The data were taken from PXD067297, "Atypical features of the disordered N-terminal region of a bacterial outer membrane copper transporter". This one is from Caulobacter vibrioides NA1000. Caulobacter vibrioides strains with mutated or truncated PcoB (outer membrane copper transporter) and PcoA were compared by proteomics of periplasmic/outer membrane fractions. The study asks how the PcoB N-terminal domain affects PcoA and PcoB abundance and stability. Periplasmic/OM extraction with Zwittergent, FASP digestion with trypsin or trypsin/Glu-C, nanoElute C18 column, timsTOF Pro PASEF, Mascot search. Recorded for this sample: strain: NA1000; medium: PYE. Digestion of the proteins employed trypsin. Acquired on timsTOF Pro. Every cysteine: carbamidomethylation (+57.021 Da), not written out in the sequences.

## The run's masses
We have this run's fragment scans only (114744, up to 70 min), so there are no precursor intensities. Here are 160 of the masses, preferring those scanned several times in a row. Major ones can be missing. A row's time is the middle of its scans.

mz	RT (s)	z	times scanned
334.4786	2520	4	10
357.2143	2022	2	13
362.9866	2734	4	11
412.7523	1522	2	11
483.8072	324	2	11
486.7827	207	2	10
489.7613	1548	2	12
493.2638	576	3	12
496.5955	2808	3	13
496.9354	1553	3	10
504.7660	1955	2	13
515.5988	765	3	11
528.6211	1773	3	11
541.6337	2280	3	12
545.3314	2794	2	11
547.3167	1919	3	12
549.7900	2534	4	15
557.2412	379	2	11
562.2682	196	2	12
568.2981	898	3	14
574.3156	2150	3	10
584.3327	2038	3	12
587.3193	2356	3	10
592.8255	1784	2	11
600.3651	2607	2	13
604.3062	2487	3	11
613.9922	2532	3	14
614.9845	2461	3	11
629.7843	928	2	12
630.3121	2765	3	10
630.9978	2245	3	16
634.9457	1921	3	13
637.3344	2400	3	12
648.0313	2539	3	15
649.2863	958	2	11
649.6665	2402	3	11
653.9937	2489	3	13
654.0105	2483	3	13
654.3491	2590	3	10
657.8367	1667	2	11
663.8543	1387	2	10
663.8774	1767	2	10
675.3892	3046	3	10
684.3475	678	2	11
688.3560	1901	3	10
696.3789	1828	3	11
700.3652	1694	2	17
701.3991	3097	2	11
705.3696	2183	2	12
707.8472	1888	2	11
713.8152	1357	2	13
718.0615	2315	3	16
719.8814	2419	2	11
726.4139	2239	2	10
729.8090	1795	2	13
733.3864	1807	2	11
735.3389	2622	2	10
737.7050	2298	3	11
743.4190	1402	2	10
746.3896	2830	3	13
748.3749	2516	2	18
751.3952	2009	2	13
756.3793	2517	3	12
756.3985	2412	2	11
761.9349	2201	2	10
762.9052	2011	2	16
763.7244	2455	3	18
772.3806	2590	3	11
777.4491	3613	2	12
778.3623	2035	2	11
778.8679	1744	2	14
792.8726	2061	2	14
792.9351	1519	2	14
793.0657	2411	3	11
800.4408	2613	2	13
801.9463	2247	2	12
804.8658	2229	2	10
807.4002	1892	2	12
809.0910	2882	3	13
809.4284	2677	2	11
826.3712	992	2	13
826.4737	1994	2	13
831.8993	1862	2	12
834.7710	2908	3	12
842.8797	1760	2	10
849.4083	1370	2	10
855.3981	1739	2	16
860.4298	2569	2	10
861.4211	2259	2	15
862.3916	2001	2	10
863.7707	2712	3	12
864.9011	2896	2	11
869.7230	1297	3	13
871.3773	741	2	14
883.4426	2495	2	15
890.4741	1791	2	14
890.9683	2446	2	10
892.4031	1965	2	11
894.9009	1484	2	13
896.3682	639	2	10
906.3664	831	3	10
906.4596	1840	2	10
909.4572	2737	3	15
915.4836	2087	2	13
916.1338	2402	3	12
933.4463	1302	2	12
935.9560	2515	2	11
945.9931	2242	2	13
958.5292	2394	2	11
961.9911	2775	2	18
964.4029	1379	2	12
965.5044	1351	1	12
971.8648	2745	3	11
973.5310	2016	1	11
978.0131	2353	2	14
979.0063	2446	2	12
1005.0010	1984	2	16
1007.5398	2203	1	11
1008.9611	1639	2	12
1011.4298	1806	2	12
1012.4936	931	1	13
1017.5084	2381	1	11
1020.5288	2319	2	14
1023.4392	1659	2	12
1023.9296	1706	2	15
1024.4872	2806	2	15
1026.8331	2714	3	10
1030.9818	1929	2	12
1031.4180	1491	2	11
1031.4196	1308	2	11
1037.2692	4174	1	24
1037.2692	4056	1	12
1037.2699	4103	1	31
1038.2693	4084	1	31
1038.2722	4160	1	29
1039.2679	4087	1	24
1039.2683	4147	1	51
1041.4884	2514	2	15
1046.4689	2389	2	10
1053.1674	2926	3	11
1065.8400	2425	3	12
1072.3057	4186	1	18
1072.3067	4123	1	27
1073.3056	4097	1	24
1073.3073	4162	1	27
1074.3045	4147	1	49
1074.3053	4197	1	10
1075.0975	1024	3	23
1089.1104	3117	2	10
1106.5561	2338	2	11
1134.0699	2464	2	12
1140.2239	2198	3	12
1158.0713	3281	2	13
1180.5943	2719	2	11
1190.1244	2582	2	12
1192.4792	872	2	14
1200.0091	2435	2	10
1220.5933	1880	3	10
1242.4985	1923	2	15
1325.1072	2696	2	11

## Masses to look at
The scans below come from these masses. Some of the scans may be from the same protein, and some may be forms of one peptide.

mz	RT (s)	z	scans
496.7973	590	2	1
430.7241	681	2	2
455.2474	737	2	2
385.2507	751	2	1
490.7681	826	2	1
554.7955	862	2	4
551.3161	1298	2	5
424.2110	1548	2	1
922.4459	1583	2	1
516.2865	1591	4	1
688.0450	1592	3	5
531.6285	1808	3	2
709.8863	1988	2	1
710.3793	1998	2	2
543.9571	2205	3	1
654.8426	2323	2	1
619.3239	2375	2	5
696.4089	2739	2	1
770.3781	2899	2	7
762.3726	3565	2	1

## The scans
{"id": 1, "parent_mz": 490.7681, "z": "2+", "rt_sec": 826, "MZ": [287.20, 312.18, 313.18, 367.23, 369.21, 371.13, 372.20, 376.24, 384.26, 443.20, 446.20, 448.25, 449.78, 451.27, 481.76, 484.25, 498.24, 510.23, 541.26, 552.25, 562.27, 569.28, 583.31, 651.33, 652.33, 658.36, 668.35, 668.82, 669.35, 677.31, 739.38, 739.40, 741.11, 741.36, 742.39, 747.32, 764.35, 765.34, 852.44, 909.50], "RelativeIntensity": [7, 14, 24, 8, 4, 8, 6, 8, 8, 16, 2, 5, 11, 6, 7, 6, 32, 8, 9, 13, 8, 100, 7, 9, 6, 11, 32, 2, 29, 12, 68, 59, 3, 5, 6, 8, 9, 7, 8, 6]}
What it could be:
1. AGLAVAGEHR	0.99
Protein: TonB accessory protein exbB (exbB, A0A0H3CAE9)
Ions assigned:
- y2, 312.18
- parent-H2O²⁺, 481.76
- y4, 498.24
- y5-NH3, 552.25
- y5, 569.28
- y6-NH3, 651.33
- y6, 668.35
- b8, 669.35
- y7, 739.38
- y9, 909.50

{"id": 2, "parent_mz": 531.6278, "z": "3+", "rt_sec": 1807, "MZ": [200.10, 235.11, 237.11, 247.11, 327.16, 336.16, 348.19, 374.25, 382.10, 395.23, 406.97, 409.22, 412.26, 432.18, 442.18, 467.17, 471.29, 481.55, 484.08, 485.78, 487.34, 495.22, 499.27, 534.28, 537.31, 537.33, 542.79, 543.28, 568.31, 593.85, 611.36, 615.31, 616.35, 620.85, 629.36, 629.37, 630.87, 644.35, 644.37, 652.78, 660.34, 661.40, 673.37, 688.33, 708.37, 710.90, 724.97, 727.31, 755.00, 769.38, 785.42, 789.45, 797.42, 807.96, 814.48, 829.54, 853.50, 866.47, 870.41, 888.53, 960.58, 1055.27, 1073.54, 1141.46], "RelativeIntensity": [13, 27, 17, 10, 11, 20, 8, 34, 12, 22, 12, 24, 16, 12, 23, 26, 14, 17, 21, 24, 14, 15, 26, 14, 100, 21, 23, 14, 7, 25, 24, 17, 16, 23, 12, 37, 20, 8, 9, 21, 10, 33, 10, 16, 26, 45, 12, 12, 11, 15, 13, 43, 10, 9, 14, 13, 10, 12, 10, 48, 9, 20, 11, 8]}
What it could be:
1. ATYAINAVQSSLAKR	0.99
Protein: TonB accessory protein exbB (exbB, A0A0H3CAE9)
Ions assigned:
- b3, 336.16
- int YAI, 348.19
- y3, 374.25
- y7²⁺, 395.23
- y4, 487.34
- y10²⁺, 537.31
- y11²⁺, 593.85
- y12-NH3²⁺, 620.85
- y12²⁺, 629.37
- y6-NH3, 644.37
- y6, 661.40
- b7-NH3, 688.33
- y13²⁺, 710.90
- y7, 789.45
- y8, 888.53

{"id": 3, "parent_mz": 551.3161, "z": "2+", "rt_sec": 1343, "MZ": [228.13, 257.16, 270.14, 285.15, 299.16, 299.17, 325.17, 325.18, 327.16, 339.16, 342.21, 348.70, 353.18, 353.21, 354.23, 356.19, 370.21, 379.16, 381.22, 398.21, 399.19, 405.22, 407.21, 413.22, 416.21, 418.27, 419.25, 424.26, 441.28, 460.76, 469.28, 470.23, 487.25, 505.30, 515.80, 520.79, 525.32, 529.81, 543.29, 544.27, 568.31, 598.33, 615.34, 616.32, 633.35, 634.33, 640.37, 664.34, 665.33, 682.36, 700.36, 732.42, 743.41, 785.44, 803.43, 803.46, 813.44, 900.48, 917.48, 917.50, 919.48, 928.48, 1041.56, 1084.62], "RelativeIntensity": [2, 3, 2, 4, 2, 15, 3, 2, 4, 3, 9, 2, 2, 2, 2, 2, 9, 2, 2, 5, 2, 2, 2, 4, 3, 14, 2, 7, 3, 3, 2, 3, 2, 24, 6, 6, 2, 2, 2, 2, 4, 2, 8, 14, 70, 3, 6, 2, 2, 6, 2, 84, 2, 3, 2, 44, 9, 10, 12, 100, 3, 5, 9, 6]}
What it could be:
1. AINAVQSSLAK	0.99
Protein: TonB accessory protein exbB (exbB, A0A0H3CAE9)
Ions assigned:
- int NAV, 285.15
- b3, 299.17
- a4, 342.21
- b4-NH3, 353.18
- b4, 370.21
- int NAVQ, 413.22
- int QSSL, 416.21
- y4, 418.27
- a5, 441.28
- b5, 469.28
- y5, 505.30
- y10²⁺, 515.80
- y6-H2O, 615.34
- y6-NH3, 616.32
- y6, 633.35
- y7, 732.42
- y8, 803.46
- y9-NH3, 900.48
- y9, 917.50

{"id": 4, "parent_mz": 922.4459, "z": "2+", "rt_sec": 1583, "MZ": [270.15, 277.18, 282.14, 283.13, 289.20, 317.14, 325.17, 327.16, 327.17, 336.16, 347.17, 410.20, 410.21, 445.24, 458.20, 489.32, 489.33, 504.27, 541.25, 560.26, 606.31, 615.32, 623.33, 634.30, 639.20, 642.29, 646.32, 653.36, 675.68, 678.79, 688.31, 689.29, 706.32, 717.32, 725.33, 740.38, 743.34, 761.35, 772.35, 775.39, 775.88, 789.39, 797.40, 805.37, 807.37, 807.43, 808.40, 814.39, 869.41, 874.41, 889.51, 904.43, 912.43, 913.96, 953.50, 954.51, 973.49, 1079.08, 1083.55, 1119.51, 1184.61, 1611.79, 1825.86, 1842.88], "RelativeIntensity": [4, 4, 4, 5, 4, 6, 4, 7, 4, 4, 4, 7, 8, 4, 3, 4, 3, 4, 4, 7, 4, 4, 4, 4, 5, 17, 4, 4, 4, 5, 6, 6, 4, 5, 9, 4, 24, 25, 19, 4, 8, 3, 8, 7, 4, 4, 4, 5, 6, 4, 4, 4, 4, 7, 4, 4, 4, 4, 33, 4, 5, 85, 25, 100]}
What it could be:
1. MTPQTTTPLTPDDAAQR	0.90
Protein: Rhodanese-related sulfurtransferase (CCNA_02956, A0A0H3CBY0)
Ions assigned:
- int TPQ, 327.16
- b4, 458.20
- b5-H2O, 541.25
- b6-H2O, 642.29
- b7-H2O, 743.34
- b7, 761.35
- y7, 772.35
- y15-H2O²⁺, 797.40
- y10, 1083.55
- y11, 1184.61
- y15, 1611.79

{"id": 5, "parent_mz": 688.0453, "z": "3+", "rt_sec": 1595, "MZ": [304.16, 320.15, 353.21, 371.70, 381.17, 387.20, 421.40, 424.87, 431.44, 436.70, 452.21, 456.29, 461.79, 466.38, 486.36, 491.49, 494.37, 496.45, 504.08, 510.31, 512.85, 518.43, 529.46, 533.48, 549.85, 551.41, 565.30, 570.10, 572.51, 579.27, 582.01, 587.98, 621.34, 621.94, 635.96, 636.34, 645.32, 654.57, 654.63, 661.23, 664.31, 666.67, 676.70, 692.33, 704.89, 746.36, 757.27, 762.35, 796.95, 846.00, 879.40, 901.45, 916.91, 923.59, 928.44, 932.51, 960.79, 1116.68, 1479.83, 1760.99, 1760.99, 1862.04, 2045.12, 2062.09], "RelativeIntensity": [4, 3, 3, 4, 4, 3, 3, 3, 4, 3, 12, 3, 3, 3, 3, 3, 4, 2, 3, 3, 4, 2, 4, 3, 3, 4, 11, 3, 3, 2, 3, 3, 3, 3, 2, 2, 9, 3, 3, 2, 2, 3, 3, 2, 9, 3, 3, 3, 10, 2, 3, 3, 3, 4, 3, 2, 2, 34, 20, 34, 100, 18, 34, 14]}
What it could be:
1. EATPALAYEPPPVEKPKPK	0.90
Protein: Uncharacterized protein (CCNA_03900, A0A0H3IA83)
Ions assigned:
- b4-H2O, 381.17
- b5-H2O, 452.21
- y8²⁺, 461.79
- y9²⁺, 510.31
- b6-H2O, 565.30
- b7-H2O, 636.34
- int PALAYE, 645.32
- y12²⁺, 704.89
- y14²⁺, 796.95
- b9-H2O, 928.44
- y10, 1116.68
- y13, 1479.83
- y16, 1760.99
- y17, 1862.04

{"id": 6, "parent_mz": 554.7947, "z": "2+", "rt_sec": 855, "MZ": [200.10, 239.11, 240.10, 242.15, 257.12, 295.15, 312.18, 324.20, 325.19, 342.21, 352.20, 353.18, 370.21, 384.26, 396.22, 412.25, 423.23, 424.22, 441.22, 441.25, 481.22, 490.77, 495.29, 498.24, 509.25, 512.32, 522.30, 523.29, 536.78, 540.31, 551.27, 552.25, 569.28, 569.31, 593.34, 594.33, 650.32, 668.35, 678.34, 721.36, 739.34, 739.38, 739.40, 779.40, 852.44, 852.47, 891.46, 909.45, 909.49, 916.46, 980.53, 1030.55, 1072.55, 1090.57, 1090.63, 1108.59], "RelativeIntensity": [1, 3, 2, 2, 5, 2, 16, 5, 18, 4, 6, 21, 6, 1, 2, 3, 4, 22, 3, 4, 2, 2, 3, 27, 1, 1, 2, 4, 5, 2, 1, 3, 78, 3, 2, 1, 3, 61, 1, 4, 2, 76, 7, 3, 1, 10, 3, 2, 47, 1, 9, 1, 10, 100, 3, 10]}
Compared with scan 1, the neutral mass is about 128.05 Da heavier. Shared peaks include that scan's y2, y4, y5, y6, y7 and y9.
What it could be:
1. QAGLAVAGEHR	0.99
Protein: TonB accessory protein exbB (exbB, A0A0H3CAE9)
Ions assigned:
- b2, 200.10
- b3-H2O, 239.11
- b3-NH3, 240.10
- int AGL, 242.15
- b3, 257.12
- y2-NH3, 295.15
- y2, 312.18
- a4, 342.21
- b4-H2O, 352.20
- b4-NH3, 353.18
- b4, 370.21
- b5-H2O, 423.23
- b5-NH3, 424.22
- y3, 441.22
- b5, 441.25
- y4-NH3, 481.22
- y10²⁺, 490.77
- y4, 498.24
- a6, 512.32
- b6-H2O, 522.30
- b6-NH3, 523.29
- b6, 540.31
- y5-H2O, 551.27
- y5-NH3, 552.25
- y5, 569.28
- b7-H2O, 593.34
- b7-NH3, 594.33
- y6, 668.35
- y7, 739.38
- b9-H2O, 779.40
- y8, 852.47
- y9, 909.49
- b10-H2O, 916.46
- y10, 980.53
- parent, 1108.59

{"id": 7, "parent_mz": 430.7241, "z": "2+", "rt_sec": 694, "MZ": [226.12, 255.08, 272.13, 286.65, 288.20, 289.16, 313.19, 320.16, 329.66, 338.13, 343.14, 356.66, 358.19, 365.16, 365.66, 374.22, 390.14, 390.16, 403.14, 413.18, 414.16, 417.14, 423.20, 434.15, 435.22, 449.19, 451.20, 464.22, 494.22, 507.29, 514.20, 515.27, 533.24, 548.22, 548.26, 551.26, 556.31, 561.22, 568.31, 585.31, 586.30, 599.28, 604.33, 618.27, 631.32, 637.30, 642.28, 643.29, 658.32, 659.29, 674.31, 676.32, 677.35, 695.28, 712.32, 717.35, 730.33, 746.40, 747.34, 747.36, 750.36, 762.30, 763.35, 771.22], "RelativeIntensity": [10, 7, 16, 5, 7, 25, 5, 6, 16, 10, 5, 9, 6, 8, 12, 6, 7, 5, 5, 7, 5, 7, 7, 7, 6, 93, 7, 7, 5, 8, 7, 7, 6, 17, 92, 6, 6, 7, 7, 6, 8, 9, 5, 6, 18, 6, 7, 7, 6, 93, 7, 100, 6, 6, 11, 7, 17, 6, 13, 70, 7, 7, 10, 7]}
What it could be:
1. LAQVCGGR	0.99
Protein: Rhodanese-related sulfurtransferase (CCNA_02956, A0A0H3CBY0)
Ions assigned:
- y3-NH3, 272.13
- y3, 289.16
- b3, 313.19
- y7-NH3²⁺, 365.66
- y4, 449.19
- y5, 548.26
- y6-NH3, 659.29
- y6, 676.32
- y7-NH3, 730.33
- y7, 747.36

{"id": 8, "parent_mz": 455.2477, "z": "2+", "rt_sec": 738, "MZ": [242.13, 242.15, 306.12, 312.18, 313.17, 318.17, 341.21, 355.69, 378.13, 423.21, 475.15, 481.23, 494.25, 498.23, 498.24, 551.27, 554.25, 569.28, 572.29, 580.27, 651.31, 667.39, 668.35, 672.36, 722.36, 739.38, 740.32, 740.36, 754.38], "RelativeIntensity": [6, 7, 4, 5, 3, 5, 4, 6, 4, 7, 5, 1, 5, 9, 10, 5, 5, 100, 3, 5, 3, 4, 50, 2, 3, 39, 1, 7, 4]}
Relative to scan 1, the neutral mass is about 71.04 Da lighter. Shared peaks include that scan's y2, y4, y5, y6 and y7.
What it could be:
1. GLAVAGEHR	0.99
Protein: TonB accessory protein exbB (exbB, A0A0H3CAE9)
Ions assigned:
- b3, 242.15
- y2, 312.18
- b4, 341.21
- y3-H2O, 423.21
- y4, 498.24
- y5-H2O, 551.27
- y5, 569.28
- y6-NH3, 651.31
- y6, 668.35
- y7-NH3, 722.36
- y7, 739.38

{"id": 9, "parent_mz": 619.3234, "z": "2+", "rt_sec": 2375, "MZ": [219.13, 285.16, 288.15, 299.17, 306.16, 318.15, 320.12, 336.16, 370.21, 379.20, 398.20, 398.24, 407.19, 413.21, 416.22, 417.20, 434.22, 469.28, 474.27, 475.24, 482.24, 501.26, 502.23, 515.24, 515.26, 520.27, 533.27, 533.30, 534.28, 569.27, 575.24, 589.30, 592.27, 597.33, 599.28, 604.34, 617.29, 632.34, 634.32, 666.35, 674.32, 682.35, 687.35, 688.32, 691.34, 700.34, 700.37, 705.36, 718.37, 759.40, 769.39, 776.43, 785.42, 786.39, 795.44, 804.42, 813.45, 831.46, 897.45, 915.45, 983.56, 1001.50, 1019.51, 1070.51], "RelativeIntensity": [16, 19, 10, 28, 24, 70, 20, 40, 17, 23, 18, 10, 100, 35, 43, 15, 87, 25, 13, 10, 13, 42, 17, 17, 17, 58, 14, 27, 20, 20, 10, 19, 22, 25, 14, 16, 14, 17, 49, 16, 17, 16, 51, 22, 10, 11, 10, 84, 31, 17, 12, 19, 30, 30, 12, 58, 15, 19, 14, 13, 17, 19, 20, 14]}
Against scan 2, the neutral mass is about 355.23 Da lighter. Shared peaks include scan 2's b3. Shifted by that mass: scan 2's y7 to 434.22 (y4 here), y8 to 533.30 (y5 here).
What it could be:
1. ATYAINAVQSSL	0.99
Protein: TonB accessory protein exbB (exbB, A0A0H3CAE9)
Ions assigned:
- y2, 219.13
- int NAV, 285.16
- y3-H2O, 288.15
- int AIN, 299.17
- y3, 306.16
- b3-H2O, 318.15
- b3, 336.16
- int AINA, 370.21
- a4, 379.20
- int INAV, 398.24
- b4, 407.19
- int NAVQ, 413.21
- y4-H2O, 416.22
- y4-NH3, 417.20
- y4, 434.22
- b5, 520.27
- y5, 533.30
- b6-NH3, 617.29
- b6, 634.32
- b7-H2O, 687.35
- b7-NH3, 688.32
- y7-H2O, 700.37
- b7, 705.36
- y7, 718.37
- a8, 776.43
- b8, 804.42
- y8-H2O, 813.45
- y8, 831.46
- b9-NH3, 915.45
- b10-H2O, 1001.50
- b10, 1019.51

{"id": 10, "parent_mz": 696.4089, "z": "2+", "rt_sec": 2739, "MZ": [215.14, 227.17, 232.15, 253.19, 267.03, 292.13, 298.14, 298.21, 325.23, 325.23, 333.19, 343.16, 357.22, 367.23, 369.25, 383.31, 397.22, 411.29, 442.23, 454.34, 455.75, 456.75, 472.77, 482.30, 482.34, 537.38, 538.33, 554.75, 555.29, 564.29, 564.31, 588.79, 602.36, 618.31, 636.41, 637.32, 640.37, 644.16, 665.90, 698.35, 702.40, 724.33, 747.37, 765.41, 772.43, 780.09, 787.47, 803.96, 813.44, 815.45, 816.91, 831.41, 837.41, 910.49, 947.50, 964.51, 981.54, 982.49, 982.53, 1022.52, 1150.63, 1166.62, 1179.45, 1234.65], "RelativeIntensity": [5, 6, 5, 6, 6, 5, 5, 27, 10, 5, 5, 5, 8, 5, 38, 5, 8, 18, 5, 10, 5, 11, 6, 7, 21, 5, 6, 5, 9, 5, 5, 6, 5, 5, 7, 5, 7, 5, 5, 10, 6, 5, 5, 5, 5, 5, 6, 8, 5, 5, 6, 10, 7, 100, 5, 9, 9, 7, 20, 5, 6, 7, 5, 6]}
What it could be:
1. LLALAPWNRPAVA	0.99
Protein: Rhodanese-related sulfurtransferase (CCNA_02956, A0A0H3CBY0)
Ions assigned:
- b2, 227.17
- b3, 298.21
- y4, 357.22
- int LALA, 369.25
- b4, 411.29
- a5, 454.34
- y8²⁺, 455.75
- b5, 482.34
- b11²⁺, 602.36
- y7, 813.44
- y8, 910.49
- y9-NH3, 964.51
- y9, 981.54
Looks chimeric with: GGEVVLIDEFTGR/2 at m/z 696.36, with y3 333.19, b5 442.23, y6 724.33, y7 837.41

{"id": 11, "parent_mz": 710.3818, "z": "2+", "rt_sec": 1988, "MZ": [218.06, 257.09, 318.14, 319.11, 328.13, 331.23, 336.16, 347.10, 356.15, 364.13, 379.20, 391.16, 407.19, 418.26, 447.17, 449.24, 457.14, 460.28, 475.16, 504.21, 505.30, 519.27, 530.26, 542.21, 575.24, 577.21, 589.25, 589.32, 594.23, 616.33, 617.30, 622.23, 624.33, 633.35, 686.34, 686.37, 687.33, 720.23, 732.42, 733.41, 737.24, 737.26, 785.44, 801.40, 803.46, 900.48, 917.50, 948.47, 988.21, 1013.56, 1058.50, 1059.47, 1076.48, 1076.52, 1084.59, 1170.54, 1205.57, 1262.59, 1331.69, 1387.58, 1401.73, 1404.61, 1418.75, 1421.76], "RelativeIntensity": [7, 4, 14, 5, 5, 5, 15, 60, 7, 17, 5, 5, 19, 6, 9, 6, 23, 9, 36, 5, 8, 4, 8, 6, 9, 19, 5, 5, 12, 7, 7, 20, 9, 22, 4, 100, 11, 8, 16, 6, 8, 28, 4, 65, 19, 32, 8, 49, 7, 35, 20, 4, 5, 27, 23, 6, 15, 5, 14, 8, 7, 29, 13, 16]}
Compared with scan 9, the neutral mass is about 182.12 Da heavier. Shared peaks include that scan's b3 and b4. Shifted by that mass: that scan's y7 to 900.48 (y9 here), y8 to 1013.56 (y10 here).
What it could be:
1. ATYAIN[Ammonia-loss]AVQSSLAK	0.70
2. anything else	0.30
Protein: TonB accessory protein exbB (exbB, A0A0H3CAE9), if the peptide is right
Ions assigned:
- b3-H2O, 318.14
- y3, 331.23
- b3, 336.16
- a4, 379.20
- b4, 407.19
- y4, 418.26
- int TYAI, 449.24
- y5, 505.30
- y6-NH3, 616.33
- b6, 617.30
- y12²⁺, 624.33
- y6, 633.35
- y7, 732.42
- y8-H2O, 785.44
- y8, 803.46
- y9, 900.48
- y10, 1013.56
- y11, 1084.59
- y13-NH3, 1331.69

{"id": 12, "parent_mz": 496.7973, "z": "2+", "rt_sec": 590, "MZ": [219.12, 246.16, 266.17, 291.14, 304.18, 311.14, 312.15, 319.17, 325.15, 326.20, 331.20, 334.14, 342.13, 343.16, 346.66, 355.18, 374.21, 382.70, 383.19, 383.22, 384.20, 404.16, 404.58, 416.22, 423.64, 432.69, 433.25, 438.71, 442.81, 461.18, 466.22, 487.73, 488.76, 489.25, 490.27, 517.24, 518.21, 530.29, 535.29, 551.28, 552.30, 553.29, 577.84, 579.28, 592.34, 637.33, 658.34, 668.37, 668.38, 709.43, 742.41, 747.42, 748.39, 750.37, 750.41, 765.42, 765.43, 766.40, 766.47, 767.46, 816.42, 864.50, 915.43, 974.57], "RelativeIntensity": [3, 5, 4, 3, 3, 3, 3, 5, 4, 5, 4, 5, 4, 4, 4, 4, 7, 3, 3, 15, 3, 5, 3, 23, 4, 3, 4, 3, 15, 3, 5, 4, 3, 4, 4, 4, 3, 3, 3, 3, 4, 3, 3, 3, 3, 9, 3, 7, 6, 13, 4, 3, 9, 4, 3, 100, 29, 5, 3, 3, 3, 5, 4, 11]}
What it could be:
1. KVPGEVVHK	0.99
Protein: ADP-heptose--LPS heptosyltransferase (CCNA_00390, A0A0H3C4G4)
Ions assigned:
- y7-H2O²⁺, 374.21
- y7²⁺, 383.22
- y6, 668.37
- b7, 709.43
- y7-H2O, 747.42
- y7, 765.43
- y8, 864.50

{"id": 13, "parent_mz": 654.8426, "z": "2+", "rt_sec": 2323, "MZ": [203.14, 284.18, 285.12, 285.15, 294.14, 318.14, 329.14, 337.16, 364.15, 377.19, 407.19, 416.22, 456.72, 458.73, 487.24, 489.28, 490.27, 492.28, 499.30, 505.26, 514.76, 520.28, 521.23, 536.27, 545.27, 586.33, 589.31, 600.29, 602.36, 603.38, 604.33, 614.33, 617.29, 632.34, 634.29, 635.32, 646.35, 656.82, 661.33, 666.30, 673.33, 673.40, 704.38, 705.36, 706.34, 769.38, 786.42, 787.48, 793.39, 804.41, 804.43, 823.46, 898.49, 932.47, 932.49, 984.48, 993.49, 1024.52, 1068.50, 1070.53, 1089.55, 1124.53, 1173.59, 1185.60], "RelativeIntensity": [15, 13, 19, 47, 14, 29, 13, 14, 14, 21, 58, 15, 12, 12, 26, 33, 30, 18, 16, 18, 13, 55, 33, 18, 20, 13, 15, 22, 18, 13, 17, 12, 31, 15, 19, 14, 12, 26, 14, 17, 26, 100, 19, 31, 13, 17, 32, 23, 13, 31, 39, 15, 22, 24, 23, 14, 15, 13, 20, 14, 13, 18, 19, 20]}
Compared with scan 9, the neutral mass is about 71.04 Da heavier. The peaks in common include scan 9's b4, b5, b7 and b8. Shifted by that mass: that scan's y4 to 505.26 (y5 here), y5 to 604.33 (y6 here).
What it could be:
1. ATYAINAVQSSLA	0.99
Protein: TonB accessory protein exbB (exbB, A0A0H3CAE9)
Ions assigned:
- y2, 203.14
- int NAV, 285.15
- b3-H2O, 318.14
- b4, 407.19
- int QSSL, 416.22
- y5-H2O, 487.24
- a5, 492.28
- y5, 505.26
- b5, 520.28
- y6-H2O, 586.33
- y6, 604.33
- b6-NH3, 617.29
- b7, 705.36
- b8-H2O, 786.42
- b8, 804.43
- b9, 932.49

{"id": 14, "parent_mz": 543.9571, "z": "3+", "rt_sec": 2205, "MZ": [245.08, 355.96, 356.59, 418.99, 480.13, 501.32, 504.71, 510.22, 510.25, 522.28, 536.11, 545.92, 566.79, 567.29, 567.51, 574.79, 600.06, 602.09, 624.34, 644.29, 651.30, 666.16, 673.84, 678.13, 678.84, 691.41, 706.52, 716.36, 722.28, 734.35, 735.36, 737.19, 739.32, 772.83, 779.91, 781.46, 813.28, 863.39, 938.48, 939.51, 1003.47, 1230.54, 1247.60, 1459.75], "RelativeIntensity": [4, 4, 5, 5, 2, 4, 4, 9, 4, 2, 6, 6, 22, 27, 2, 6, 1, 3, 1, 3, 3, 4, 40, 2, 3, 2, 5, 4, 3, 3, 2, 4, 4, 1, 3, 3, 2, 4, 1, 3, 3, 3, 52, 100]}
What it could be:
1. AVLVDIREPDEFAR	0.99
Protein: Rhodanese-related sulfurtransferase (CCNA_02956, A0A0H3CBY0)
Ions assigned:
- int DE, 245.08
- y8²⁺, 510.25
- y9²⁺, 566.79
- y9²⁺+i, 567.29
- y11²⁺, 673.84
- y6, 734.35
- y13²⁺, 779.91
- y7, 863.39
- y10, 1247.60
- y12, 1459.75

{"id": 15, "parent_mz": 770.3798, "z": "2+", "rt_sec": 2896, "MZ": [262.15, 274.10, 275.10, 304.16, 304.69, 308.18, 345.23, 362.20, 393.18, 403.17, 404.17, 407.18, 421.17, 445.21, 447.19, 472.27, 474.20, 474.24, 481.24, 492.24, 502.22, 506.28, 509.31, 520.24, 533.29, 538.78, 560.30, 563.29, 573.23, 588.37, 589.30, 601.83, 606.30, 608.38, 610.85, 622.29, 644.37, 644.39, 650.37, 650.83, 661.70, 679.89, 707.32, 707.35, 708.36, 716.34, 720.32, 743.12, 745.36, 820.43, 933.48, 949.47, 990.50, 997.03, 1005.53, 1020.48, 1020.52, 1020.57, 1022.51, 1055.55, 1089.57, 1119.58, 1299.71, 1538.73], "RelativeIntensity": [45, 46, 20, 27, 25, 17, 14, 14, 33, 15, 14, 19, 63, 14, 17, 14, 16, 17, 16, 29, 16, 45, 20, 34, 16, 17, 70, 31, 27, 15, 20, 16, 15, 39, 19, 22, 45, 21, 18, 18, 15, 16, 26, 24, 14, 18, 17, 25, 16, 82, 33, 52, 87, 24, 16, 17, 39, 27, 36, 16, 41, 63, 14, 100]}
What it could be:
1. SEGFVAELM[Oxidation]NAISR	0.99
Protein: TonB accessory protein exbB (exbB, A0A0H3CAE9)
Ions assigned:
- y2, 262.15
- b3, 274.10
- int GFV, 304.16
- a4, 393.18
- b4, 421.17
- a5, 492.24
- b5-H2O, 502.22
- b5, 520.24
- y5, 560.30
- y6, 707.35
- b7, 720.32
- y7, 820.43
- y8, 949.47
- y9, 1020.52
- y10, 1119.58
Looks chimeric with: QAVPLVQSDAPLVGTGMEAVVAR/3 at m/z 770.08, with y3 345.23, y6 644.37, y9 933.48, y10 990.50, y11 1089.57, y13 1299.71

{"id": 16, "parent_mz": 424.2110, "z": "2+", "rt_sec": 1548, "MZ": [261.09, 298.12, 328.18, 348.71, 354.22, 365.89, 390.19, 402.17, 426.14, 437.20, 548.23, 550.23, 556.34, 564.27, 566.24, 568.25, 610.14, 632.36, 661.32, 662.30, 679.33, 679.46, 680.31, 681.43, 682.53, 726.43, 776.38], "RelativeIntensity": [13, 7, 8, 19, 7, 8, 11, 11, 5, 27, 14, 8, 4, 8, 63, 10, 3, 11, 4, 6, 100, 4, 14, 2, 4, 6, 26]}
What it could be:
1. APLEMMR	0.99
Protein: Rhodanese-related sulfurtransferase (CCNA_02956, A0A0H3CBY0)
Ions assigned:
- y3, 437.20
- y4-H2O, 548.23
- y4, 566.24
- y5-H2O, 661.32
- y5-NH3, 662.30
- y5, 679.33
- y6, 776.38

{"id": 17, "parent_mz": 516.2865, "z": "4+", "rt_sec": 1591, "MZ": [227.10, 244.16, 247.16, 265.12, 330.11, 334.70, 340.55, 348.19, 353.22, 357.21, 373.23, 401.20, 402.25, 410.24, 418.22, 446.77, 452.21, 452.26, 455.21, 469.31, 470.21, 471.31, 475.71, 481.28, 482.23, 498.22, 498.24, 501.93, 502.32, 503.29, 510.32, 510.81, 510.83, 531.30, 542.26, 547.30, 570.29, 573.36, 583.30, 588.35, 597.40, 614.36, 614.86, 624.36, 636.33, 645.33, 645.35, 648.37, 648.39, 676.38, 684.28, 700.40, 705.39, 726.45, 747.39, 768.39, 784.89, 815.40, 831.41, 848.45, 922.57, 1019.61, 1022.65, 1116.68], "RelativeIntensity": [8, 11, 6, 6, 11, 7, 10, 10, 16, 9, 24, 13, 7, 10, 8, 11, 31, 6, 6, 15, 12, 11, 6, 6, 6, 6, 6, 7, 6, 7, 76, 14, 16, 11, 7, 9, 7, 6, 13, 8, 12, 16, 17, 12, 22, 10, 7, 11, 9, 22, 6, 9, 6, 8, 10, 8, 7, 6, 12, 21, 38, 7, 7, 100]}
What it could be:
1. EATPALAYEPPPVEKPKPK	0.90
Protein: Uncharacterized protein (CCNA_03900, A0A0H3IA83)
Ions assigned:
- y2, 244.16
- y9³⁺, 340.55
- int PALA, 353.22
- b5-H2O, 452.21
- y4, 469.31
- y9²⁺, 510.32
- b6, 583.30
- y5, 597.40
- y11-H2O²⁺, 614.36
- y11-H2O²⁺+i, 614.86
- b7-H2O, 636.33
- int PPPVEK, 648.37
- y6, 726.45
- y8, 922.57
- y9, 1019.61
- y10, 1116.68

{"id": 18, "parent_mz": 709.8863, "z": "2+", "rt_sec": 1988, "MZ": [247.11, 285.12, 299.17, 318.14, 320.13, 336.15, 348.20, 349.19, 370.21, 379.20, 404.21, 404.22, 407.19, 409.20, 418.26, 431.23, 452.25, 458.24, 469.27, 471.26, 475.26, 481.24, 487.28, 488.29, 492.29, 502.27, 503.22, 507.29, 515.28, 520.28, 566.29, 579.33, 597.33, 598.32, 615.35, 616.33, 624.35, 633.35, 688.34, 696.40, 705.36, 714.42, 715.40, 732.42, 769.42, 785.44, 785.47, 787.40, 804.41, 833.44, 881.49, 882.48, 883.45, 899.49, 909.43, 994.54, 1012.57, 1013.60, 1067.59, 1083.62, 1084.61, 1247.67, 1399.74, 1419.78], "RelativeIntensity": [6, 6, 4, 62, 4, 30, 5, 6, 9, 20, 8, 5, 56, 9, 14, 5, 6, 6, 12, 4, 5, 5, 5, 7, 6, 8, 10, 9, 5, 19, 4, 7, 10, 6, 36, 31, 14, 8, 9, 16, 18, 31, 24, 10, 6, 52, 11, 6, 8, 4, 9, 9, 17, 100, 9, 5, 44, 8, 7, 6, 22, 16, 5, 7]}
Compared with scan 13, the neutral mass is about 110.09 Da heavier. Shared peaks include scan 13's b4, b5, b7 and b8. Moved by the same mass: that scan's y5 to 615.35 (y6 here), y6 to 714.42 (y7 here).
What it could be:
1. ATYAINAVQS[Dehydrated]SLAK	0.85
2. ATYAINAVQSS[Dehydrated]LAK	0.05
Protein: TonB accessory protein exbB (exbB, A0A0H3CAE9)
Ions assigned, taking the likeliest candidate:
- int QS[Dehydrated]S, 285.12
- b3-H2O, 318.14
- b3, 336.15
- y7-NH3²⁺, 349.19
- a4, 379.20
- b4, 407.19
- y4, 418.26
- y5-H2O, 469.27
- y5, 487.28
- b5-H2O, 502.27
- b5, 520.28
- y6-H2O, 597.33
- y6-NH3, 598.32
- y6, 615.35
- b7-NH3, 688.34
- y7-H2O, 696.40
- b7, 705.36
- y7, 714.42
- y8, 785.44
- b8-NH3, 787.40
- b8, 804.41
- y9-H2O, 881.49
- y9-NH3, 882.48
- y9, 899.49
- y10, 1012.57
- y11, 1083.62

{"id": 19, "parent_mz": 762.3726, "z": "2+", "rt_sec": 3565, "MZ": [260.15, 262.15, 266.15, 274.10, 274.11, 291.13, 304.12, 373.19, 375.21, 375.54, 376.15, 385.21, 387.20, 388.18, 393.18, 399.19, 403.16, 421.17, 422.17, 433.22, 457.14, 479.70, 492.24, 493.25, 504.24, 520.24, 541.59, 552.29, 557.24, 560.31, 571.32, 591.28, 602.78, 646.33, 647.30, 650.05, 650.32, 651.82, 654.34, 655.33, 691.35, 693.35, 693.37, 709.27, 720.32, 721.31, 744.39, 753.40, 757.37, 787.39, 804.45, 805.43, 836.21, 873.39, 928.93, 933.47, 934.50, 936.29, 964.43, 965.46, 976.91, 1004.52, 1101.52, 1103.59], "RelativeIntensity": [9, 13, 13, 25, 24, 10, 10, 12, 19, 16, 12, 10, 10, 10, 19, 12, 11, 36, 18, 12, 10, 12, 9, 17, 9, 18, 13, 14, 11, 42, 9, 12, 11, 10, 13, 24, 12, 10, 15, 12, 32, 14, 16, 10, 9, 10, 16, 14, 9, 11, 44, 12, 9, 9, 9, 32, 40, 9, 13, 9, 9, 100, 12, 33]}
Against scan 15, this peptide measures about 16.01 Da lighter. Recurring here: scan 15's b3, b4, b5, b7, y2 and y5. Shifted by that mass: that scan's y8 to 933.47, y9 to 1004.52, y10 to 1103.59.
What it could be:
1. SEGFVAELMNAISR	0.90
Protein: TonB accessory protein exbB (exbB, A0A0H3CAE9)
Ions assigned:
- y2, 262.15
- b3, 274.11
- a4, 393.18
- b4-H2O, 403.16
- b4, 421.17
- a5, 492.24
- b5, 520.24
- y10²⁺, 552.29
- y5, 560.31
- b6, 591.28
- y12²⁺, 654.34
- y6, 691.35
- b7, 720.32
- y7, 804.45
- y8, 933.47
- b9, 964.43
- y9, 1004.52
- y10, 1103.59

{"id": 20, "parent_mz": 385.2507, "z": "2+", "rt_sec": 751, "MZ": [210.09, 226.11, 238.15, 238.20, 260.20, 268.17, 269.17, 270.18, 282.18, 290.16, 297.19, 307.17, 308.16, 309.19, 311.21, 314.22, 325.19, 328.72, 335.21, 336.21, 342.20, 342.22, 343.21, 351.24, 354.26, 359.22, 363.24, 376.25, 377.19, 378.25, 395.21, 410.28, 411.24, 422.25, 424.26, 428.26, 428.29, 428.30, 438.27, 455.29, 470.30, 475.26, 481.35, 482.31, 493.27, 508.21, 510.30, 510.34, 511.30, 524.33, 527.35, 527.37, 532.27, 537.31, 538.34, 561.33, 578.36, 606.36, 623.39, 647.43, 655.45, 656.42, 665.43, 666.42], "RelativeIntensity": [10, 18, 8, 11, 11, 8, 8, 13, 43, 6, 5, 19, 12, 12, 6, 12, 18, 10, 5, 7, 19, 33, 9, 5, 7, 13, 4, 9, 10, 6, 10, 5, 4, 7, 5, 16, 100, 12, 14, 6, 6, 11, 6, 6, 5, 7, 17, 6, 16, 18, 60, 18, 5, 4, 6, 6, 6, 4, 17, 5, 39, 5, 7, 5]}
What it could be:
1. NKVPALK	0.95
Protein: Small ribosomal subunit protein uS12 (rpsL, B8H416)
Ions assigned:
- y2, 260.20
- int VPA, 268.17
- int PAL, 282.18
- a3, 314.22
- b3-NH3, 325.19
- b3, 342.22
- parent-H2O²⁺, 376.25
- y4-H2O, 410.28
- b4-NH3, 422.25
- y4, 428.29
- a5, 482.31
- b5-NH3, 493.27
- b5, 510.30
- y5, 527.35
- b6-NH3, 606.36
- b6, 623.39
- y6, 655.45

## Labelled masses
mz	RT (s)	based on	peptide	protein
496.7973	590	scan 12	KVPGEVVHK	ADP-heptose--LPS heptosyltransferase (A0A0H3C4G4)
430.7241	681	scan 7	LAQVCGGR	Rhodanese-related sulfurtransferase (A0A0H3CBY0)
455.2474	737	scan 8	GLAVAGEHR	exbB
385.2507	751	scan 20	NKVPALK	rpsL
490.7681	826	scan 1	AGLAVAGEHR	exbB
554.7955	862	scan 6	QAGLAVAGEHR	exbB
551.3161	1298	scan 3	AINAVQSSLAK	exbB
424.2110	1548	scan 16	APLEMMR	Rhodanese-related sulfurtransferase (A0A0H3CBY0)
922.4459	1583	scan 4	MTPQTTTPLTPDDAAQR	Rhodanese-related sulfurtransferase (A0A0H3CBY0)
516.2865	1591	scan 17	EATPALAYEPPPVEKPKPK	Uncharacterized protein (A0A0H3IA83)
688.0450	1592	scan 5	EATPALAYEPPPVEKPKPK	Uncharacterized protein (A0A0H3IA83)
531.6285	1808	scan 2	ATYAINAVQSSLAKR	exbB
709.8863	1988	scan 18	ATYAINAVQS[Dehydrated]SLAK (site uncertain)	exbB
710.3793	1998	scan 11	ATYAIN[Ammonia-loss]AVQSSLAK (uncertain)	exbB, if the peptide is right
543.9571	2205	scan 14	AVLVDIREPDEFAR	Rhodanese-related sulfurtransferase (A0A0H3CBY0)
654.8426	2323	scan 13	ATYAINAVQSSLA	exbB
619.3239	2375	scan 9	ATYAINAVQSSL	exbB
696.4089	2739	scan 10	LLALAPWNRPAVA	Rhodanese-related sulfurtransferase (A0A0H3CBY0)
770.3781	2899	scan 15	SEGFVAELM[Oxidation]NAISR	exbB
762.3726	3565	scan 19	SEGFVAELMNAISR	exbB

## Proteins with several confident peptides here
- Scans 1, 2, 3, 6, 8, 9, 13, 15, 18 and 19: 9 peptides of TonB accessory protein exbB (exbB, A0A0H3CAE9). These scans cover residues 168-178, 185-199 and 283-296 of its 302 residues. Scan 11 may belong here too.
- Scans 4, 7, 10, 14 and 16: 5 peptides of Rhodanese-related sulfurtransferase (CCNA_02956, A0A0H3CBY0). These scans cover residues 1-17, 23-36, 80-87, 111-117 and 166-178 of its 178 residues.